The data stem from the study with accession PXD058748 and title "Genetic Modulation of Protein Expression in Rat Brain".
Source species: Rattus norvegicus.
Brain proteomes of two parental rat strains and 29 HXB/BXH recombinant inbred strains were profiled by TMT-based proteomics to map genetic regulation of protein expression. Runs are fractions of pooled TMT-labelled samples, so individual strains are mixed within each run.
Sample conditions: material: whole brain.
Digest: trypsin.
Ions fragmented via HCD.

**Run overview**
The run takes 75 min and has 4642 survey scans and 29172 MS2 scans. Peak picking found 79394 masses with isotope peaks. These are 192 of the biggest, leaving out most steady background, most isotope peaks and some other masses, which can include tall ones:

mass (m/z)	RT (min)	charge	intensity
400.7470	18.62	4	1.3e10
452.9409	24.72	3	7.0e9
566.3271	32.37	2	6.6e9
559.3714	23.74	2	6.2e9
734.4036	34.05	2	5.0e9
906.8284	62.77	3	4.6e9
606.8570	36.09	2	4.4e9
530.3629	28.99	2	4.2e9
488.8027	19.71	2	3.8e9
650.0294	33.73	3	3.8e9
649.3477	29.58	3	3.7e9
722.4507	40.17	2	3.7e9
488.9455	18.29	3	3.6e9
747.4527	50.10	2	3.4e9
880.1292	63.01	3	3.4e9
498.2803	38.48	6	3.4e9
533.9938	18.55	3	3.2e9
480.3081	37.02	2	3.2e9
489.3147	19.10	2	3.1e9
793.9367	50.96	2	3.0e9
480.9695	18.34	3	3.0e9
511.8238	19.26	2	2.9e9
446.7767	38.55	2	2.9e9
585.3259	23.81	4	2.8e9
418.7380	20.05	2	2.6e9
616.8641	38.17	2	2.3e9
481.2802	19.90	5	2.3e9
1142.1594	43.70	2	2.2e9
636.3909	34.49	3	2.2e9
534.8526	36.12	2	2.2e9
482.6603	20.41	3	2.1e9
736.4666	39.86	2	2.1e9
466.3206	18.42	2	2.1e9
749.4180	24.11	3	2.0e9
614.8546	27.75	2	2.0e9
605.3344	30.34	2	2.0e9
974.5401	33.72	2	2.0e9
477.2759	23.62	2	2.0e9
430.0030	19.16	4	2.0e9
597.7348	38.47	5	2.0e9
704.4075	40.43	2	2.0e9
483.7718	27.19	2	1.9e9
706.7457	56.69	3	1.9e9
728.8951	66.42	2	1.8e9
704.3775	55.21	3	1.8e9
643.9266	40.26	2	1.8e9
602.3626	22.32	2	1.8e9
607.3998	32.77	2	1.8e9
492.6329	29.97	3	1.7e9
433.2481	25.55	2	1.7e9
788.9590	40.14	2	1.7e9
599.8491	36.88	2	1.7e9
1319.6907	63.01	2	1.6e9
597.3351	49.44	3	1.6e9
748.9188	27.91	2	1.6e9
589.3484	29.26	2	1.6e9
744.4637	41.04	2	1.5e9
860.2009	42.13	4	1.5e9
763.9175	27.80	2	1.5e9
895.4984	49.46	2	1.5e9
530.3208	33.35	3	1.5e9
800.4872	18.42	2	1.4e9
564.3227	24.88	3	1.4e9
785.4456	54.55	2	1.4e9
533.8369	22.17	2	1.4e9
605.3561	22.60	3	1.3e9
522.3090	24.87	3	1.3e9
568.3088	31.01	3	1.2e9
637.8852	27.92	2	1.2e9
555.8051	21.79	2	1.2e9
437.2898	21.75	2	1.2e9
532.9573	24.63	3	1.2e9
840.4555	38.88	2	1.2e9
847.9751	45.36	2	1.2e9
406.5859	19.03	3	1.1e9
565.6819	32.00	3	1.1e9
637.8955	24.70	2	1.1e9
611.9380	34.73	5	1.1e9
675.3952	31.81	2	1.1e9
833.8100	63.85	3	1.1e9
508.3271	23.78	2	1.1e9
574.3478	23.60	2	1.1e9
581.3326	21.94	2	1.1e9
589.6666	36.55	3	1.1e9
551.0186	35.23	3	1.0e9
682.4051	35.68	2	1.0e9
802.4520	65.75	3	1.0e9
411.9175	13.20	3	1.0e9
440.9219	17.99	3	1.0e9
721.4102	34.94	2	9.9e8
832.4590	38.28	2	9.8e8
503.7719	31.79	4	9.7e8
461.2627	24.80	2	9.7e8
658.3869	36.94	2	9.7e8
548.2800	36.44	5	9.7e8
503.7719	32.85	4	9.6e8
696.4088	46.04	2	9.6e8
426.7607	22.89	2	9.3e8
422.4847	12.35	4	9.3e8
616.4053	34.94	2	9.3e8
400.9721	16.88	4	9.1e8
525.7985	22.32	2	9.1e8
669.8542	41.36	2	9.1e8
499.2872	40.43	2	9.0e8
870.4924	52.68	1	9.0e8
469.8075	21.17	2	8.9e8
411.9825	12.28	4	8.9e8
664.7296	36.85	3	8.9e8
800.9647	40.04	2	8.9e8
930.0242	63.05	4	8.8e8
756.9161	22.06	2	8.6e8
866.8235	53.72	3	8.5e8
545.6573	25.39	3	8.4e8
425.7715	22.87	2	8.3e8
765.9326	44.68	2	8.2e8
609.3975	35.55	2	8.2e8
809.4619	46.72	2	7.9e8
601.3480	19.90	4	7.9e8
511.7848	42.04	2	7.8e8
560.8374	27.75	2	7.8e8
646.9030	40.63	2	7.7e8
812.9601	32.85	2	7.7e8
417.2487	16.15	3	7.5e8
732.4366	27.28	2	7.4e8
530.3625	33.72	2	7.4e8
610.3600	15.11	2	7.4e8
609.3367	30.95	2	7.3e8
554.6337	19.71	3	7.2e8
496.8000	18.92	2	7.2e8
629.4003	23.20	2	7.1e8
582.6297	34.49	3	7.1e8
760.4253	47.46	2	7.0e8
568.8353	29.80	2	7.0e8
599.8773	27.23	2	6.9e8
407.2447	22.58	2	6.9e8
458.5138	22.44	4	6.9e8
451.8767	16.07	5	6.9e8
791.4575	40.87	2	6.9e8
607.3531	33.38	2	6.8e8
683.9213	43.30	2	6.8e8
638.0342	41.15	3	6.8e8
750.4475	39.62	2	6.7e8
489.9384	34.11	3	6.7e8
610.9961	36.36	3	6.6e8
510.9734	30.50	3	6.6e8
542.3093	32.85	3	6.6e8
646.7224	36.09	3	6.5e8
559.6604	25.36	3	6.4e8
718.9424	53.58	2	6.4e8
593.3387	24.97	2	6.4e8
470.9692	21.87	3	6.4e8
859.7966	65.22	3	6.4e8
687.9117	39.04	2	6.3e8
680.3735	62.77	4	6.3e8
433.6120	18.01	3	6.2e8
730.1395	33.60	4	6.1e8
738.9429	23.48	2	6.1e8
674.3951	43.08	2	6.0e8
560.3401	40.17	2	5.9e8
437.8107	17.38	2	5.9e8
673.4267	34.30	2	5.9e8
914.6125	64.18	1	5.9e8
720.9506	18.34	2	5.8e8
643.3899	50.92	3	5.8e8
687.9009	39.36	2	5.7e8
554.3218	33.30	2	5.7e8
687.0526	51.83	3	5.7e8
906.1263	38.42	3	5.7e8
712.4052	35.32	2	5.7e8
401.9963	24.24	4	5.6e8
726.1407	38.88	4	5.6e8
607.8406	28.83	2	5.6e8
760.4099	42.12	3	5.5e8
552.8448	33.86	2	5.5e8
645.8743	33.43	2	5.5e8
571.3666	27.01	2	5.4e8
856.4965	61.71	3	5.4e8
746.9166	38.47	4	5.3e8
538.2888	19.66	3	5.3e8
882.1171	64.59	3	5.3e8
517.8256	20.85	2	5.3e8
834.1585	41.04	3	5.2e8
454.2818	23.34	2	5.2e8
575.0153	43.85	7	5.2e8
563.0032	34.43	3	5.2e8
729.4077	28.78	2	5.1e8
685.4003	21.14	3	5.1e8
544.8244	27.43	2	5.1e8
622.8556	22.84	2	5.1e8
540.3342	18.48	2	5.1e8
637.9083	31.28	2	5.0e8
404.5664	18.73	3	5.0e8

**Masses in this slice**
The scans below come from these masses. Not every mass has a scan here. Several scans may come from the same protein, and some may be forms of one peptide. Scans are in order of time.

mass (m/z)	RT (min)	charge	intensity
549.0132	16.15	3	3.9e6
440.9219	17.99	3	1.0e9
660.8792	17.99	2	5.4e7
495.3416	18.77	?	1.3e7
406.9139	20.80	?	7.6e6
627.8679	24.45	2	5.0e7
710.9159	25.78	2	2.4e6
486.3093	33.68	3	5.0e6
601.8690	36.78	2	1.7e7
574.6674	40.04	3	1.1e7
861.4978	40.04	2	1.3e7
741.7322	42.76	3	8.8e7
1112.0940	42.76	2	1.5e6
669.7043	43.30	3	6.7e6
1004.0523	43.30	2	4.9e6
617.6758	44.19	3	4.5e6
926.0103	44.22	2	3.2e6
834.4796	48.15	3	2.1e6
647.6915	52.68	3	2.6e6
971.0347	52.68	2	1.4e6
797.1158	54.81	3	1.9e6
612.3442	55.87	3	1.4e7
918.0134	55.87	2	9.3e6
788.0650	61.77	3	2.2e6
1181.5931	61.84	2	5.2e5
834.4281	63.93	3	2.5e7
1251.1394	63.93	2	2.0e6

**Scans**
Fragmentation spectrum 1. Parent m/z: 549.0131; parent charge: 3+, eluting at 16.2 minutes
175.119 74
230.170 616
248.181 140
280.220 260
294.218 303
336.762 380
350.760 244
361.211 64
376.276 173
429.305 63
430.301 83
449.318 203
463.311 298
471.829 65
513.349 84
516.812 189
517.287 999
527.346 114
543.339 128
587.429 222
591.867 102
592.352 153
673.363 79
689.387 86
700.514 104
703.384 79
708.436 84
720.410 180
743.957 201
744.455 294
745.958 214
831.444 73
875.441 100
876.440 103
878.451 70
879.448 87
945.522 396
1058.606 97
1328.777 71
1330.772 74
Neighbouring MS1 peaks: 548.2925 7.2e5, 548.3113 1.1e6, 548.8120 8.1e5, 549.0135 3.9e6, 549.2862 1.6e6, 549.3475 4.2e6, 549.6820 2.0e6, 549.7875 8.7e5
Annotated peaks: 376.28 -> y1 +K[TMT6plex], 463.31 -> y2 +S, 592.35 -> y3 +E, 720.41 -> y4 +Q, 945.52 -> y6 +PQ, 1058.61 -> y7 +L, 587.43 -> b1 +[TMT6plex]-K[TMT6plex], 294.22 -> b1(2+), 700.51 -> b2 +L, 350.76 -> b2(2+), 527.35 -> b5(2+) +PQQ, 591.87 -> b6(2+) +E, 703.38 -> y4-NH3, 831.44 -> y5-NH3, 543.34 -> p-NH3(3+), 230.17 -> tag ion
Peptide: [TMT6plex]-K[TMT6plex]LPQQESK[TMT6plex] - 0.99
From: Cell surface glycoprotein MUC18 (Mcam, Q9EPF2)

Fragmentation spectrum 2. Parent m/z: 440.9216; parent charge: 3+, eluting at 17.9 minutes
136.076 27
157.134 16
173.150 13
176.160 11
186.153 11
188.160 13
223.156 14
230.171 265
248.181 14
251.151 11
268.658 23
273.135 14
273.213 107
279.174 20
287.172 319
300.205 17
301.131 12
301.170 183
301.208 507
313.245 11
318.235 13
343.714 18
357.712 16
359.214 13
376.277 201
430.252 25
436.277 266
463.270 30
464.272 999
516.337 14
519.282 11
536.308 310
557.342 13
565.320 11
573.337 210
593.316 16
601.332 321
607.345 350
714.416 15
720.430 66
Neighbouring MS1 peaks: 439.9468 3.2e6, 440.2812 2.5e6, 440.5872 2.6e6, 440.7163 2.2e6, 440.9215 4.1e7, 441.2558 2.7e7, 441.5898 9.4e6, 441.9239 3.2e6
Annotated peaks: 376.28 -> y1 +K[TMT6plex], 536.31 -> y2 +C[Carbamidomethyl], 268.66 -> y2(2+), 607.35 -> y3 +A, 720.43 -> y4 +L, 301.21 -> b1 +[TMT6plex]-A, 464.27 -> b2 +Y, 601.33 -> b3 +H, 301.17 -> b3(2+), 714.42 -> b4 +L, 357.71 -> b4(2+), 519.28 -> y2-NH3, 273.21 -> a1, 436.28 -> a2, 573.34 -> a3, 223.16 -> HL-CO internal, 251.15 -> HL internal, 273.14 -> YH-CO internal, 301.13 -> YH internal, 136.08 -> Imm-Y, 230.17 -> tag ion
Peptide: [TMT6plex]-AYHLAC[Carbamidomethyl]K[TMT6plex] - 0.99
From: Protein kinase C and casein kinase substrate in neurons protein 1 (Pacsin1, Q9Z0W5)

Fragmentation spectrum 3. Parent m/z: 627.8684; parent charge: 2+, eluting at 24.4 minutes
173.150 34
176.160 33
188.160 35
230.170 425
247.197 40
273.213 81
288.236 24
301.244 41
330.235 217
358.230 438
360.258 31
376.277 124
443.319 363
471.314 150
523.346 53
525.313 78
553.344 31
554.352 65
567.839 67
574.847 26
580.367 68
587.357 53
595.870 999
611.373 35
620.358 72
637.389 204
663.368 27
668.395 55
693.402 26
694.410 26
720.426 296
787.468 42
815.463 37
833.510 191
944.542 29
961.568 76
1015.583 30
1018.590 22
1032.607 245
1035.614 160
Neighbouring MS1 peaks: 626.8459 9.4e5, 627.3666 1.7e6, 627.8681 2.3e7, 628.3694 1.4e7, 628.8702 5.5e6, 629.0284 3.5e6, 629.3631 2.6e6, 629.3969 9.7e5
Annotated peaks: 376.28 -> y1 +K[TMT6plex], 523.35 -> y2 +F, 580.37 -> y3 +G, 637.39 -> y4 +G, 358.23 -> b1 +[TMT6plex]-Q, 471.31 -> b2 +I, 620.36 -> y4-NH3, 720.43 -> y5-CH4SO, 833.51 -> y6-CH4SO, 554.35 -> b3-CH4SO, 611.37 -> b4-CH4SO, 668.40 -> b5-CH4SO, 815.46 -> b6-CH4SO, 330.24 -> a1, 443.32 -> a2, 595.87 -> p-CH4SO(2+), 230.17 -> tag ion
Peptide: [TMT6plex]-QIM[Oxidation]GGFK[TMT6plex] - 0.99
From: Protein kinase C and casein kinase substrate in neurons protein 1 (Pacsin1, Q9Z0W5)

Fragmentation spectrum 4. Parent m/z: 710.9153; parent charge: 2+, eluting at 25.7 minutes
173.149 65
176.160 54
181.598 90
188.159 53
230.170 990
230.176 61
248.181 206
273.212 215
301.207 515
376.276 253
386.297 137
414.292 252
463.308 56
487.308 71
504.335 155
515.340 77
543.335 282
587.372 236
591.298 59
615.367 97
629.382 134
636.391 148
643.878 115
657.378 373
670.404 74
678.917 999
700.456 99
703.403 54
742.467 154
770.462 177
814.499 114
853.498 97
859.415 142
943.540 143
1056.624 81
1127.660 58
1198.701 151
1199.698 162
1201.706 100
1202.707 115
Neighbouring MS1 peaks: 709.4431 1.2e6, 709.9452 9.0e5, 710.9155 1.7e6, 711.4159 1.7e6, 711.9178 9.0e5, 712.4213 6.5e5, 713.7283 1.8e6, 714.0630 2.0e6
Annotated peaks: 376.28 -> y1 +K[TMT6plex], 504.34 -> y2 +Q, 301.21 -> b1 +[TMT6plex]-A, 414.29 -> b2 +I, 543.34 -> b3 +E, 657.38 -> b4 +N, 770.46 -> b5 +L, 487.31 -> y2-NH3, 587.37 -> y3-CH4SO, 700.46 -> y4-CH4SO, 814.50 -> y5-CH4SO, 943.54 -> y6-CH4SO, 1056.62 -> y7-CH4SO, 853.50 -> b6-CH4SO, 273.21 -> a1, 386.30 -> a2, 515.34 -> a3, 629.38 -> a4, 742.47 -> a5, 678.92 -> p-CH4SO(2+), 230.17 -> tag ion
Peptide: [TMT6plex]-AIENLM[Oxidation]QK[TMT6plex] - 0.99
From: Zinc-regulated GTPase metalloprotein activator 1 (Zng1, Q99MB4)

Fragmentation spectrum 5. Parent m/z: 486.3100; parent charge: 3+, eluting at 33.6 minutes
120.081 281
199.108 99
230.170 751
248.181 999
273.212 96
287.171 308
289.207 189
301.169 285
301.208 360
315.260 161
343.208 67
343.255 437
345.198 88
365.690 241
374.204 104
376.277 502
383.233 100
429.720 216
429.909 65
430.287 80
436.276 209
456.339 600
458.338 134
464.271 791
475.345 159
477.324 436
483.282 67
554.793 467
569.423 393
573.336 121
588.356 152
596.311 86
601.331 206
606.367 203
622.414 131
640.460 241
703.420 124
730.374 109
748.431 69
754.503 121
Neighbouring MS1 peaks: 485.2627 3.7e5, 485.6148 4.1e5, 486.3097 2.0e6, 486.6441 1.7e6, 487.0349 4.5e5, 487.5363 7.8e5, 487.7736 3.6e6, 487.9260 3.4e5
Annotated peaks: 376.28 -> y1 +K[TMT6plex], 477.32 -> y2 +T, 606.37 -> y3 +E, 703.42 -> y4 +P, 343.26 -> b1 +[TMT6plex]-I, 456.34 -> b2 +I, 569.42 -> b3 +I, 640.46 -> b4 +A, 754.50 -> b5 +N, 588.36 -> y3-H2O, 343.21 -> y4-H2O(2+), 315.26 -> a1, 230.17 -> tag ion
Peptide: [TMT6plex]-IIIANPETK[TMT6plex] - 0.99
From: Disco-interacting protein 2 homolog C (Dip2c, D3ZZB0)

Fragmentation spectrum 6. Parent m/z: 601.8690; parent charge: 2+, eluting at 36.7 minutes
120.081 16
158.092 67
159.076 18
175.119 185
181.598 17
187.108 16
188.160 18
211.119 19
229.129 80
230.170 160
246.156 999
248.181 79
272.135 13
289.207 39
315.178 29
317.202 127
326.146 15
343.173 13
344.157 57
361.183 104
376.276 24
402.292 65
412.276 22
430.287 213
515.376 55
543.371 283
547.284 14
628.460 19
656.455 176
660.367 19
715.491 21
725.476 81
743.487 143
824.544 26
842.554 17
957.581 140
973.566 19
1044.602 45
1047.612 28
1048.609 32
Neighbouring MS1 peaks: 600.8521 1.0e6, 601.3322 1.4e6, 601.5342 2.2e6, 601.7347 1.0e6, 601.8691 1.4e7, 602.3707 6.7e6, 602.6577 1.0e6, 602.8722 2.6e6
Annotated peaks: 175.12 -> y1 +R, 547.28 -> y5, 660.37 -> y6 +L, 430.29 -> b2 +[TMT6plex]-VT, 543.37 -> b3 +L, 656.46 -> b4 +L, 158.09 -> y1-NH3, 315.18 -> y3-H2O, 412.28 -> b2-H2O, 402.29 -> a2, 515.38 -> a3, 628.46 -> a4, 230.17 -> tag ion
Peptide: [TMT6plex]-VTLLVDGTR - 0.95
From: Potassium channel tetramerization domain containing 20 (Kctd20, A0A0U1RRY2)

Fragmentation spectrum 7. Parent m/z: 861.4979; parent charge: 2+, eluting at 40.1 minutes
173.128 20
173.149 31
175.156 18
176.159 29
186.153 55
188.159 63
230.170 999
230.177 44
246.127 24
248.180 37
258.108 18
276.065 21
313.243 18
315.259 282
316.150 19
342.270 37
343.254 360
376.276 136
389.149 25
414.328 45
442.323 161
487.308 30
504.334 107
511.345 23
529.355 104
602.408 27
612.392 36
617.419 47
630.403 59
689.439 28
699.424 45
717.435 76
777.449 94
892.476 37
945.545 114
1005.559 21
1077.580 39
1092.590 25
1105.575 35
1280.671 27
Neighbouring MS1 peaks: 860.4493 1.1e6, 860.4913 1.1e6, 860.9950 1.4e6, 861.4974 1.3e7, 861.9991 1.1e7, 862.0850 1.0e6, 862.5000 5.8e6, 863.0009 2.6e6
Annotated peaks: 376.28 -> y1 +K[TMT6plex], 504.33 -> y2 +Q, 617.42 -> y3 +L, 777.45 -> y4 +C[Carbamidomethyl], 892.48 -> y5 +D, 1005.56 -> y6 +L, 1092.59 -> y7 +S, 1280.67 -> y9 +ST, 343.25 -> b1 +[TMT6plex]-I, 442.32 -> b2 +V, 529.36 -> b3 +S, 630.40 -> b4 +T, 717.44 -> b5 +S, 945.55 -> b7 +LD, 1105.58 -> b8 +C[Carbamidomethyl], 487.31 -> y2-NH3, 511.35 -> b3-H2O, 612.39 -> b4-H2O, 699.42 -> b5-H2O, 315.26 -> a1, 414.33 -> a2, 602.41 -> a4, 689.44 -> a5, 1077.58 -> a8, 276.07 -> DC[Carbamidomethyl] internal, 316.15 -> SLD internal, 389.15 -> LDC[Carbamidomethyl] internal, 230.17 -> tag ion
Peptide: [TMT6plex]-IVSTSLDC[Carbamidomethyl]LQK[TMT6plex] - 0.99
From: Brefeldin A-inhibited guanine nucleotide-exchange protein 1 (Arfgef1, D4A631)

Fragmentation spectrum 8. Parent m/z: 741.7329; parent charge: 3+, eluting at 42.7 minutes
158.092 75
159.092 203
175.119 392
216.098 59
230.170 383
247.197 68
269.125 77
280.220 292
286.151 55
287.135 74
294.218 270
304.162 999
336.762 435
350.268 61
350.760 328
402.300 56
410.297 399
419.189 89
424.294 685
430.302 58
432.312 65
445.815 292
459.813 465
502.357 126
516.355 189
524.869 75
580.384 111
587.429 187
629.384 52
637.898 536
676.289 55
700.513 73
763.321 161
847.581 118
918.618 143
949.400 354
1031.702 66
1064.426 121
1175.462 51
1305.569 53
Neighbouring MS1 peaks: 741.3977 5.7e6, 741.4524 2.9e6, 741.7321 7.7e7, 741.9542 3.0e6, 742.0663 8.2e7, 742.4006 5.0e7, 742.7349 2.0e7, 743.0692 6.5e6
Annotated peaks: 175.12 -> y1 +R, 304.16 -> y2 +E, 419.19 -> y3 +D, 676.29 -> y5 +QE, 763.32 -> y6 +S, 949.40 -> y7 +W, 1064.43 -> y8 +D, 1305.57 -> y10 +LQ, 587.43 -> b1 +[TMT6plex]-K[TMT6plex], 294.22 -> b1(2+), 700.51 -> b2 +I, 350.76 -> b2(2+), 847.58 -> b3 +F, 424.29 -> b3(2+), 918.62 -> b4 +A, 459.81 -> b4(2+), 1031.70 -> b5 +L, 516.36 -> b5(2+), 580.38 -> b6(2+) +Q, 637.90 -> b7(2+) +D, 158.09 -> y1-NH3, 286.15 -> y2-H2O, 287.14 -> y2-NH3, 1175.46 -> y9-NH3, 629.38 -> b7-NH3(2+), 216.10 -> SQ internal, 159.09 -> Imm-W, 230.17 -> tag ion
Peptide: [TMT6plex]-K[TMT6plex]IFALQDWSQEDER - 0.99
From: Succinate--CoA ligase [ADP-forming] subunit beta, mitochondrial (Sucla2, F1LM47)

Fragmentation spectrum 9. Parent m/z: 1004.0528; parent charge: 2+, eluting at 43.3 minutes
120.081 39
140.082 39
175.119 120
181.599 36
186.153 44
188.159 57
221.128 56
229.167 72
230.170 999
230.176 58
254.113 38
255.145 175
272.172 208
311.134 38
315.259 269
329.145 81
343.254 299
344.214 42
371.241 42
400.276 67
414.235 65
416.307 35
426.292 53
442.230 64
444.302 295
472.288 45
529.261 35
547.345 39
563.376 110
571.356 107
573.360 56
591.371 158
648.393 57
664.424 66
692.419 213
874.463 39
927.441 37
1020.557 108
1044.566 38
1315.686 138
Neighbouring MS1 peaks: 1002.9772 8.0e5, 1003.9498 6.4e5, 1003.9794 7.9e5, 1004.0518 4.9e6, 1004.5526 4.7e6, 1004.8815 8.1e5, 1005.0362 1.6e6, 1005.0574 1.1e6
Annotated peaks: 175.12 -> y1 +R, 272.17 -> y2 +P, 371.24 -> y3 +V, 472.29 -> y4 +T, 571.36 -> y5 +V, 874.46 -> y8 +SSE, 1044.57 -> y10 +GI, 1315.69 -> y13 +PSS, 343.25 -> b1 +[TMT6plex]-I, 444.30 -> b2 +T, 591.37 -> b3 +F, 692.42 -> b4 +T, 1020.56 -> b8, 255.15 -> y2-NH3, 426.29 -> b2-H2O, 573.36 -> b3-H2O, 315.26 -> a1, 416.31 -> a2, 563.38 -> a3, 664.42 -> a4, 329.15 -> PSSG internal, 442.23 -> PSSGI internal, 529.26 -> PSSGIS internal, 120.08 -> Imm-F, 230.17 -> tag ion
Peptide: [TMT6plex]-ITFTPSSGISSEVTVPR - 0.99
From: Tenascin-R (Tnr, Q05546)

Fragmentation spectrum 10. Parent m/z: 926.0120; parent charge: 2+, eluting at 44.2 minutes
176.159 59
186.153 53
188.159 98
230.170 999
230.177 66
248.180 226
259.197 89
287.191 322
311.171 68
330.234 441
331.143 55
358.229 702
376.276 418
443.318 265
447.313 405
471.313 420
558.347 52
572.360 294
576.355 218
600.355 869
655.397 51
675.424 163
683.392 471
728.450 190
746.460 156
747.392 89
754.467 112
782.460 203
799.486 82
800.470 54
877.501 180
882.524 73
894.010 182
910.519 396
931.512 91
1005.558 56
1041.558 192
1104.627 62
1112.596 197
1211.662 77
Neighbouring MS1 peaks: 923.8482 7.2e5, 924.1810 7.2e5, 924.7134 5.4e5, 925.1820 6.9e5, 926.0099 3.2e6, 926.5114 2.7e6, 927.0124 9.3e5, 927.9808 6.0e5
Annotated peaks: 376.28 -> y1 +K[TMT6plex], 447.31 -> y2 +A, 576.36 -> y3 +E, 675.42 -> y4 +V, 746.46 -> y5 +A, 877.50 -> y6 +M, 1005.56 -> y7 +Q, 1104.63 -> y8 +V, 287.19 -> b1 +[TMT6plex]-G, 358.23 -> b2 +A, 471.31 -> b3 +L, 600.36 -> b4 +E, 747.39 -> b5 +M[Oxidation], 558.35 -> y3-H2O, 728.45 -> y5-H2O, 683.39 -> b5-CH4SO, 782.46 -> b6-CH4SO, 910.52 -> b7-CH4SO, 1041.56 -> b8-CH4SO, 1112.60 -> b9-CH4SO, 1211.66 -> b10-CH4SO, 259.20 -> a1, 330.23 -> a2, 443.32 -> a3, 572.36 -> a4, 894.01 -> p-CH4SO(2+), 331.14 -> QMA internal, 230.17 -> tag ion
Peptide: [TMT6plex]-GALEM[Oxidation]VQMAVEAK[TMT6plex] - 0.99
From: Trafficking protein particle complex subunit 3 (Trappc3, Q5U1Z2)

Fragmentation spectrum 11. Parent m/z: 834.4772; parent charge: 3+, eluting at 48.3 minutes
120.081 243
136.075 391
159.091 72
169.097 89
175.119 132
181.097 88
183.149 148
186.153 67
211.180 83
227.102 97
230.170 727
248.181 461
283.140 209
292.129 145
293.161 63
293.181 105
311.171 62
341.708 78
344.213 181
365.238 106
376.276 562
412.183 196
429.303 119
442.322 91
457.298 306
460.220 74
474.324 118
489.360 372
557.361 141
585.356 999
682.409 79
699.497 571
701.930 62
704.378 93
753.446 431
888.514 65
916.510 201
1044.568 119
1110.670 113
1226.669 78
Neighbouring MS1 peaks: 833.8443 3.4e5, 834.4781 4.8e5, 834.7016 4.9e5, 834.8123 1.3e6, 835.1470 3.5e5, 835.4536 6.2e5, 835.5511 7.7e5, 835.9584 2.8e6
Annotated peaks: 376.28 -> y1 +K[TMT6plex], 489.36 -> y2 +I, 699.50 -> y4 +PI, 1110.67 -> y8, 344.21 -> b1 +[TMT6plex]-N, 457.30 -> b2 +L, 585.36 -> b3 +Q, 682.41 -> b4 +P, 753.45 -> b5 +A, 916.51 -> b6 +Y, 1044.57 -> b7 +Q, 1226.67 -> b9-H2O, 429.30 -> a2, 557.36 -> a3, 888.51 -> a6, 169.10 -> PA internal, 227.10 -> EP internal, 283.14 -> PGQ internal, 292.13 -> YQ internal, 412.18 -> PGQE internal, 460.22 -> QPAY internal, 120.08 -> Imm-F, 136.08 -> Imm-Y, 230.17 -> tag ion
Peptide: [TMT6plex]-NLQPAYQVTFPGQEPIIK[TMT6plex] - 0.99
From: Eukaryotic translation initiation factor 2D (Eif2d, Q5PPG7)

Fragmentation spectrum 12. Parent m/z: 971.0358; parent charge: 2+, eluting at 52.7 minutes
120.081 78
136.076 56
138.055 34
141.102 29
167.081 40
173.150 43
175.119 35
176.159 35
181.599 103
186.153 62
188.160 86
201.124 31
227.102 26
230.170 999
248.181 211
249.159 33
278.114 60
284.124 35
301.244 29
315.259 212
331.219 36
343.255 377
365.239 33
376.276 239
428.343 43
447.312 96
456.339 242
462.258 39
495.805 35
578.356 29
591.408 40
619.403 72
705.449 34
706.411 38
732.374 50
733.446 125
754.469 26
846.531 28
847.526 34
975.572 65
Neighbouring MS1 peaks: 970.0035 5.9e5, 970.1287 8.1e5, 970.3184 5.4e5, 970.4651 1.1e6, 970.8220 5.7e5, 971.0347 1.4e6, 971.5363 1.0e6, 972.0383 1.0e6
Annotated peaks: 376.28 -> y1 +K[TMT6plex], 447.31 -> y2 +A, 578.36 -> y3 +M, 706.41 -> y4 +Q, 343.26 -> b1 +[TMT6plex]-L, 456.34 -> b2 +L, 619.40 -> b3 +Y, 733.45 -> b4 +N, 846.53 -> b5 +L, 975.57 -> b6 +E, 315.26 -> a1, 428.34 -> a2, 591.41 -> a3, 705.45 -> a4, 278.11 -> YN internal, 136.08 -> Imm-Y, 230.17 -> tag ion
Peptide: [TMT6plex]-LLYNLEMEQMAK[TMT6plex] - 0.99
From: Brefeldin A-inhibited guanine nucleotide-exchange protein 1 (Arfgef1, D4A631)

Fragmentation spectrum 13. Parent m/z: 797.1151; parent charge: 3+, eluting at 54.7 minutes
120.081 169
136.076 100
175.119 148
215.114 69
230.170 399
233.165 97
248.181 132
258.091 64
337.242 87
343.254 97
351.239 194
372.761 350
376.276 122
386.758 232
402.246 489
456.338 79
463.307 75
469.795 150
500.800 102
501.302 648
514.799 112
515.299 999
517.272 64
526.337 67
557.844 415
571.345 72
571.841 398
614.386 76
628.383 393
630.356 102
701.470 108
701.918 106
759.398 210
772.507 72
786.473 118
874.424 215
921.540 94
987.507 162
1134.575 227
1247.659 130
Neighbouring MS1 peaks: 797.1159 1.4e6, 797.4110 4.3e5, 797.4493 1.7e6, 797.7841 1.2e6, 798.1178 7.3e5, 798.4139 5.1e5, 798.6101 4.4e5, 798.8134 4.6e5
Annotated peaks: 175.12 -> y1 +R, 402.25 -> y4 +AVG, 517.27 -> y5 +D, 630.36 -> y6 +I, 759.40 -> y7 +E, 874.42 -> y8 +D, 987.51 -> y9 +I, 1134.58 -> y10 +F, 1247.66 -> y11 +L, 701.47 -> b2 +[TMT6plex]-K[TMT6plex]N, 351.24 -> b2(2+), 772.51 -> b3 +A, 386.76 -> b3(2+), 515.30 -> b5(2+) +PC[Carbamidomethyl], 571.84 -> b6(2+) +I, 628.38 -> b7(2+) +L, 701.92 -> b8(2+) +F, 215.11 -> y2-NH3, 258.09 -> PC[Carbamidomethyl] internal, 120.08 -> Imm-F, 230.17 -> tag ion
Peptide: [TMT6plex]-K[TMT6plex]NAPC[Carbamidomethyl]ILFIDEIDAVGR - 0.99
From: AFG3 like matrix AAA peptidase subunit 2 (Afg3l2, F1LN92)

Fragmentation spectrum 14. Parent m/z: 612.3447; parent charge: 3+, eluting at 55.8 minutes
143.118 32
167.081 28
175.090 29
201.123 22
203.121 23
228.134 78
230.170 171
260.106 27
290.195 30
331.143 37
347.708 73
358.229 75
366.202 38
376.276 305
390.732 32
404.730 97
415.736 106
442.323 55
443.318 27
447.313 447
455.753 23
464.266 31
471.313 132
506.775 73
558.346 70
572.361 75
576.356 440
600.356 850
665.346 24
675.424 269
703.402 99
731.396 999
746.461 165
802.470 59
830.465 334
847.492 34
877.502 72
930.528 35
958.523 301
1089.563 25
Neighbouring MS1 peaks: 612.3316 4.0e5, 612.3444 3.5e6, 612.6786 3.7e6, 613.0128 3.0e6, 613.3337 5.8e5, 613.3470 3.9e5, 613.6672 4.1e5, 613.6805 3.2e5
Relative to scan 10, this peptide measures about 16.00 Da lighter. Recurring here: that scan's b3, b4, y1, y2, y3, y4, y5 and y6. Shifted by that mass: that scan's b5 to 731.40.
Annotated peaks: 376.28 -> y1 +K[TMT6plex], 447.31 -> y2 +A, 576.36 -> y3 +E, 675.42 -> y4 +V, 746.46 -> y5 +A, 877.50 -> y6 +M, 358.23 -> b2 +[TMT6plex]-GA, 471.31 -> b3 +L, 600.36 -> b4 +E, 731.40 -> b5 +M, 830.47 -> b6 +V, 958.52 -> b7 +Q, 1089.56 -> b8 +M, 558.35 -> y3-H2O, 443.32 -> a3, 572.36 -> a4, 703.40 -> a5, 802.47 -> a6, 930.53 -> a7, 228.13 -> VQ internal, 260.11 -> QM internal, 331.14 -> QMA internal, 230.17 -> tag ion
Peptide: [TMT6plex]-GALEMVQMAVEAK[TMT6plex] - 0.99
From: Trafficking protein particle complex subunit 3 (Trappc3, Q5U1Z2)

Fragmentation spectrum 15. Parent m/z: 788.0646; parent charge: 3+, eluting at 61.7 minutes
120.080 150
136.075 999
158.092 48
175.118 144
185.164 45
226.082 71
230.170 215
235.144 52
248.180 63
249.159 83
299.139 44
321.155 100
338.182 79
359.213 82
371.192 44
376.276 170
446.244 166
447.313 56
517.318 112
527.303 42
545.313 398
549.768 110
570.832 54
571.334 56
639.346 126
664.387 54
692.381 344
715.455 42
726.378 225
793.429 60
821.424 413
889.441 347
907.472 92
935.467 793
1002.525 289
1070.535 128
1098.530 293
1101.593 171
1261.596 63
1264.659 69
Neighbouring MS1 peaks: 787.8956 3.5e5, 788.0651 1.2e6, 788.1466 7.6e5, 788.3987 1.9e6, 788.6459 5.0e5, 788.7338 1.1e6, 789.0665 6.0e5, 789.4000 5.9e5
Annotated peaks: 175.12 -> y1 +R, 338.18 -> y2 +Y, 639.35 -> y5 +STL, 726.38 -> y6 +S, 889.44 -> y7 +Y, 1002.53 -> y8 +I, 1101.59 -> y9 +V, 1264.66 -> y10 +Y, 359.21 -> b1 +[TMT6plex]-E, 446.24 -> b2 +S, 545.31 -> b3 +V, 692.38 -> b4 +F, 821.42 -> b5 +E, 935.47 -> b6 +N, 1098.53 -> b7 +Y, 1261.60 -> b8 +Y, 158.09 -> y1-NH3, 321.16 -> y2-NH3, 527.30 -> b3-H2O, 517.32 -> a3, 664.39 -> a4, 793.43 -> a5, 907.47 -> a6, 1070.54 -> a7, 120.08 -> Imm-F, 136.08 -> Imm-Y, 230.17 -> tag ion
Peptide: [TMT6plex]-ESVFENYYVIYSSTLYR - 0.99
From: Fibroblast growth factor 12 (Fgf12, P61150)

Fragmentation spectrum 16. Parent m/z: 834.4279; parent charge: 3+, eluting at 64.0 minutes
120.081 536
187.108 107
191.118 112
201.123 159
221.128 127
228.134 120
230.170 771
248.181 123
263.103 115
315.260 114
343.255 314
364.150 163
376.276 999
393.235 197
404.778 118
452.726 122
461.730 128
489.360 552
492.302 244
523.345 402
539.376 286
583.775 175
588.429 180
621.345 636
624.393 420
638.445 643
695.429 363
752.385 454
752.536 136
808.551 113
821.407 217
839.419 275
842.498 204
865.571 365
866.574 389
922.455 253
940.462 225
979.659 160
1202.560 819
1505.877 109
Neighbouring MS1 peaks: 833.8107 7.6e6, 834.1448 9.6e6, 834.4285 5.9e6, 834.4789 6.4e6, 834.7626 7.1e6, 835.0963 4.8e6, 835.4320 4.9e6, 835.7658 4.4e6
Annotated peaks: 376.28 -> y1 +K[TMT6plex], 523.35 -> y2 +F, 624.39 -> y3 +T, 695.43 -> y4 +A, 842.50 -> y5 +F, 393.24 -> b1 +[TMT6plex]-Y, 492.30 -> b2 +V, 621.35 -> b3 +E, 752.39 -> b4 +M, 839.42 -> b5 +S, 940.46 -> b6 +T, 1202.56 -> b8 +FD, 821.41 -> b5-H2O, 922.46 -> b6-H2O, 263.10 -> FD internal, 364.15 -> TFD internal, 120.08 -> Imm-F, 230.17 -> tag ion
Peptide: [TMT6plex]-YVEMSTFDIASDAFATFK[TMT6plex] - 0.99
From: Calcium binding protein 39 (Cab39, A0A0G2JZH0)
Likely interfering peptide: [TMT6plex]-LPVVIGGLLDVDC[Carbamidomethyl]SEDVIK[TMT6plex] (3+, m/z 833.81): 489.36 -> y2, 539.38 -> b3, 588.43 -> y3, 638.45 -> b4, 808.55 -> b6, 865.57 -> b7

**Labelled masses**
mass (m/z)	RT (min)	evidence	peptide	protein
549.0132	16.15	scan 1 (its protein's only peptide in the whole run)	[TMT6plex]-K[TMT6plex]LPQQESK[TMT6plex]	Mcam (rests on one peptide)
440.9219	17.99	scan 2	[TMT6plex]-AYHLAC[Carbamidomethyl]K[TMT6plex]	Pacsin1
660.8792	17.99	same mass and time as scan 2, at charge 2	[TMT6plex]-AYHLAC[Carbamidomethyl]K[TMT6plex]	Pacsin1
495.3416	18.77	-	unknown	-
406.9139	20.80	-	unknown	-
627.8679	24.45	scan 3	[TMT6plex]-QIM[Oxidation]GGFK[TMT6plex]	Pacsin1
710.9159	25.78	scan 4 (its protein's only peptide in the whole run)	[TMT6plex]-AIENLM[Oxidation]QK[TMT6plex]	Zng1 (rests on one peptide)
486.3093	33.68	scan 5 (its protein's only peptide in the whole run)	[TMT6plex]-IIIANPETK[TMT6plex]	Dip2c (rests on one peptide)
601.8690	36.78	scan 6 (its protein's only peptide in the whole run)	[TMT6plex]-VTLLVDGTR	Kctd20 (rests on one peptide)
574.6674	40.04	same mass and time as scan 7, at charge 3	[TMT6plex]-IVSTSLDC[Carbamidomethyl]LQK[TMT6plex]	Arfgef1
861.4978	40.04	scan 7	[TMT6plex]-IVSTSLDC[Carbamidomethyl]LQK[TMT6plex]	Arfgef1
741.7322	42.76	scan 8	[TMT6plex]-K[TMT6plex]IFALQDWSQEDER	Sucla2
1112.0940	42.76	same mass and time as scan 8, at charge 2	[TMT6plex]-K[TMT6plex]IFALQDWSQEDER	Sucla2
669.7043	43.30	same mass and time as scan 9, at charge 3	[TMT6plex]-ITFTPSSGISSEVTVPR	Tnr
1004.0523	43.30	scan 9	[TMT6plex]-ITFTPSSGISSEVTVPR	Tnr
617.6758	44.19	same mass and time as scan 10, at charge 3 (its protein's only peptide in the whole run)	[TMT6plex]-GALEM[Oxidation]VQMAVEAK[TMT6plex]	Trappc3 (rests on one peptide)
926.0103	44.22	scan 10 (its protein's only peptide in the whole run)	[TMT6plex]-GALEM[Oxidation]VQMAVEAK[TMT6plex]	Trappc3 (rests on one peptide)
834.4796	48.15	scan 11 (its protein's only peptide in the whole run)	[TMT6plex]-NLQPAYQVTFPGQEPIIK[TMT6plex]	Eif2d (rests on one peptide)
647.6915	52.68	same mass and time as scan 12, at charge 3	[TMT6plex]-LLYNLEMEQMAK[TMT6plex]	Arfgef1
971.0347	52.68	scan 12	[TMT6plex]-LLYNLEMEQMAK[TMT6plex]	Arfgef1
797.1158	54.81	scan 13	[TMT6plex]-K[TMT6plex]NAPC[Carbamidomethyl]ILFIDEIDAVGR	Afg3l2
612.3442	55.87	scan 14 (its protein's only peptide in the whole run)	[TMT6plex]-GALEMVQMAVEAK[TMT6plex]	Trappc3 (rests on one peptide)
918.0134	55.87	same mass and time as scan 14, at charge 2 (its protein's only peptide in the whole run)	[TMT6plex]-GALEMVQMAVEAK[TMT6plex]	Trappc3 (rests on one peptide)
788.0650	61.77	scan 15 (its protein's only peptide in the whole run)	[TMT6plex]-ESVFENYYVIYSSTLYR	Fgf12 (rests on one peptide)
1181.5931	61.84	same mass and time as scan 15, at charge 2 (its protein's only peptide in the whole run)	[TMT6plex]-ESVFENYYVIYSSTLYR	Fgf12 (rests on one peptide)
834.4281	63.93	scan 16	[TMT6plex]-YVEMSTFDIASDAFATFK[TMT6plex]	Cab39
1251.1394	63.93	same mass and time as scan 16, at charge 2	[TMT6plex]-YVEMSTFDIASDAFATFK[TMT6plex]	Cab39

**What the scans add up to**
- Scans 2 and 3: 2 peptides of Protein kinase C and casein kinase substrate in neurons protein 1 (Pacsin1, Q9Z0W5). These scans cover residues 121-127 and 156-162 of its 441 residues.
- Scans 7 and 12: 2 peptides of Brefeldin A-inhibited guanine nucleotide-exchange protein 1 (Arfgef1, D4A631). These scans cover residues 95-105 and 906-917 of its 1846 residues.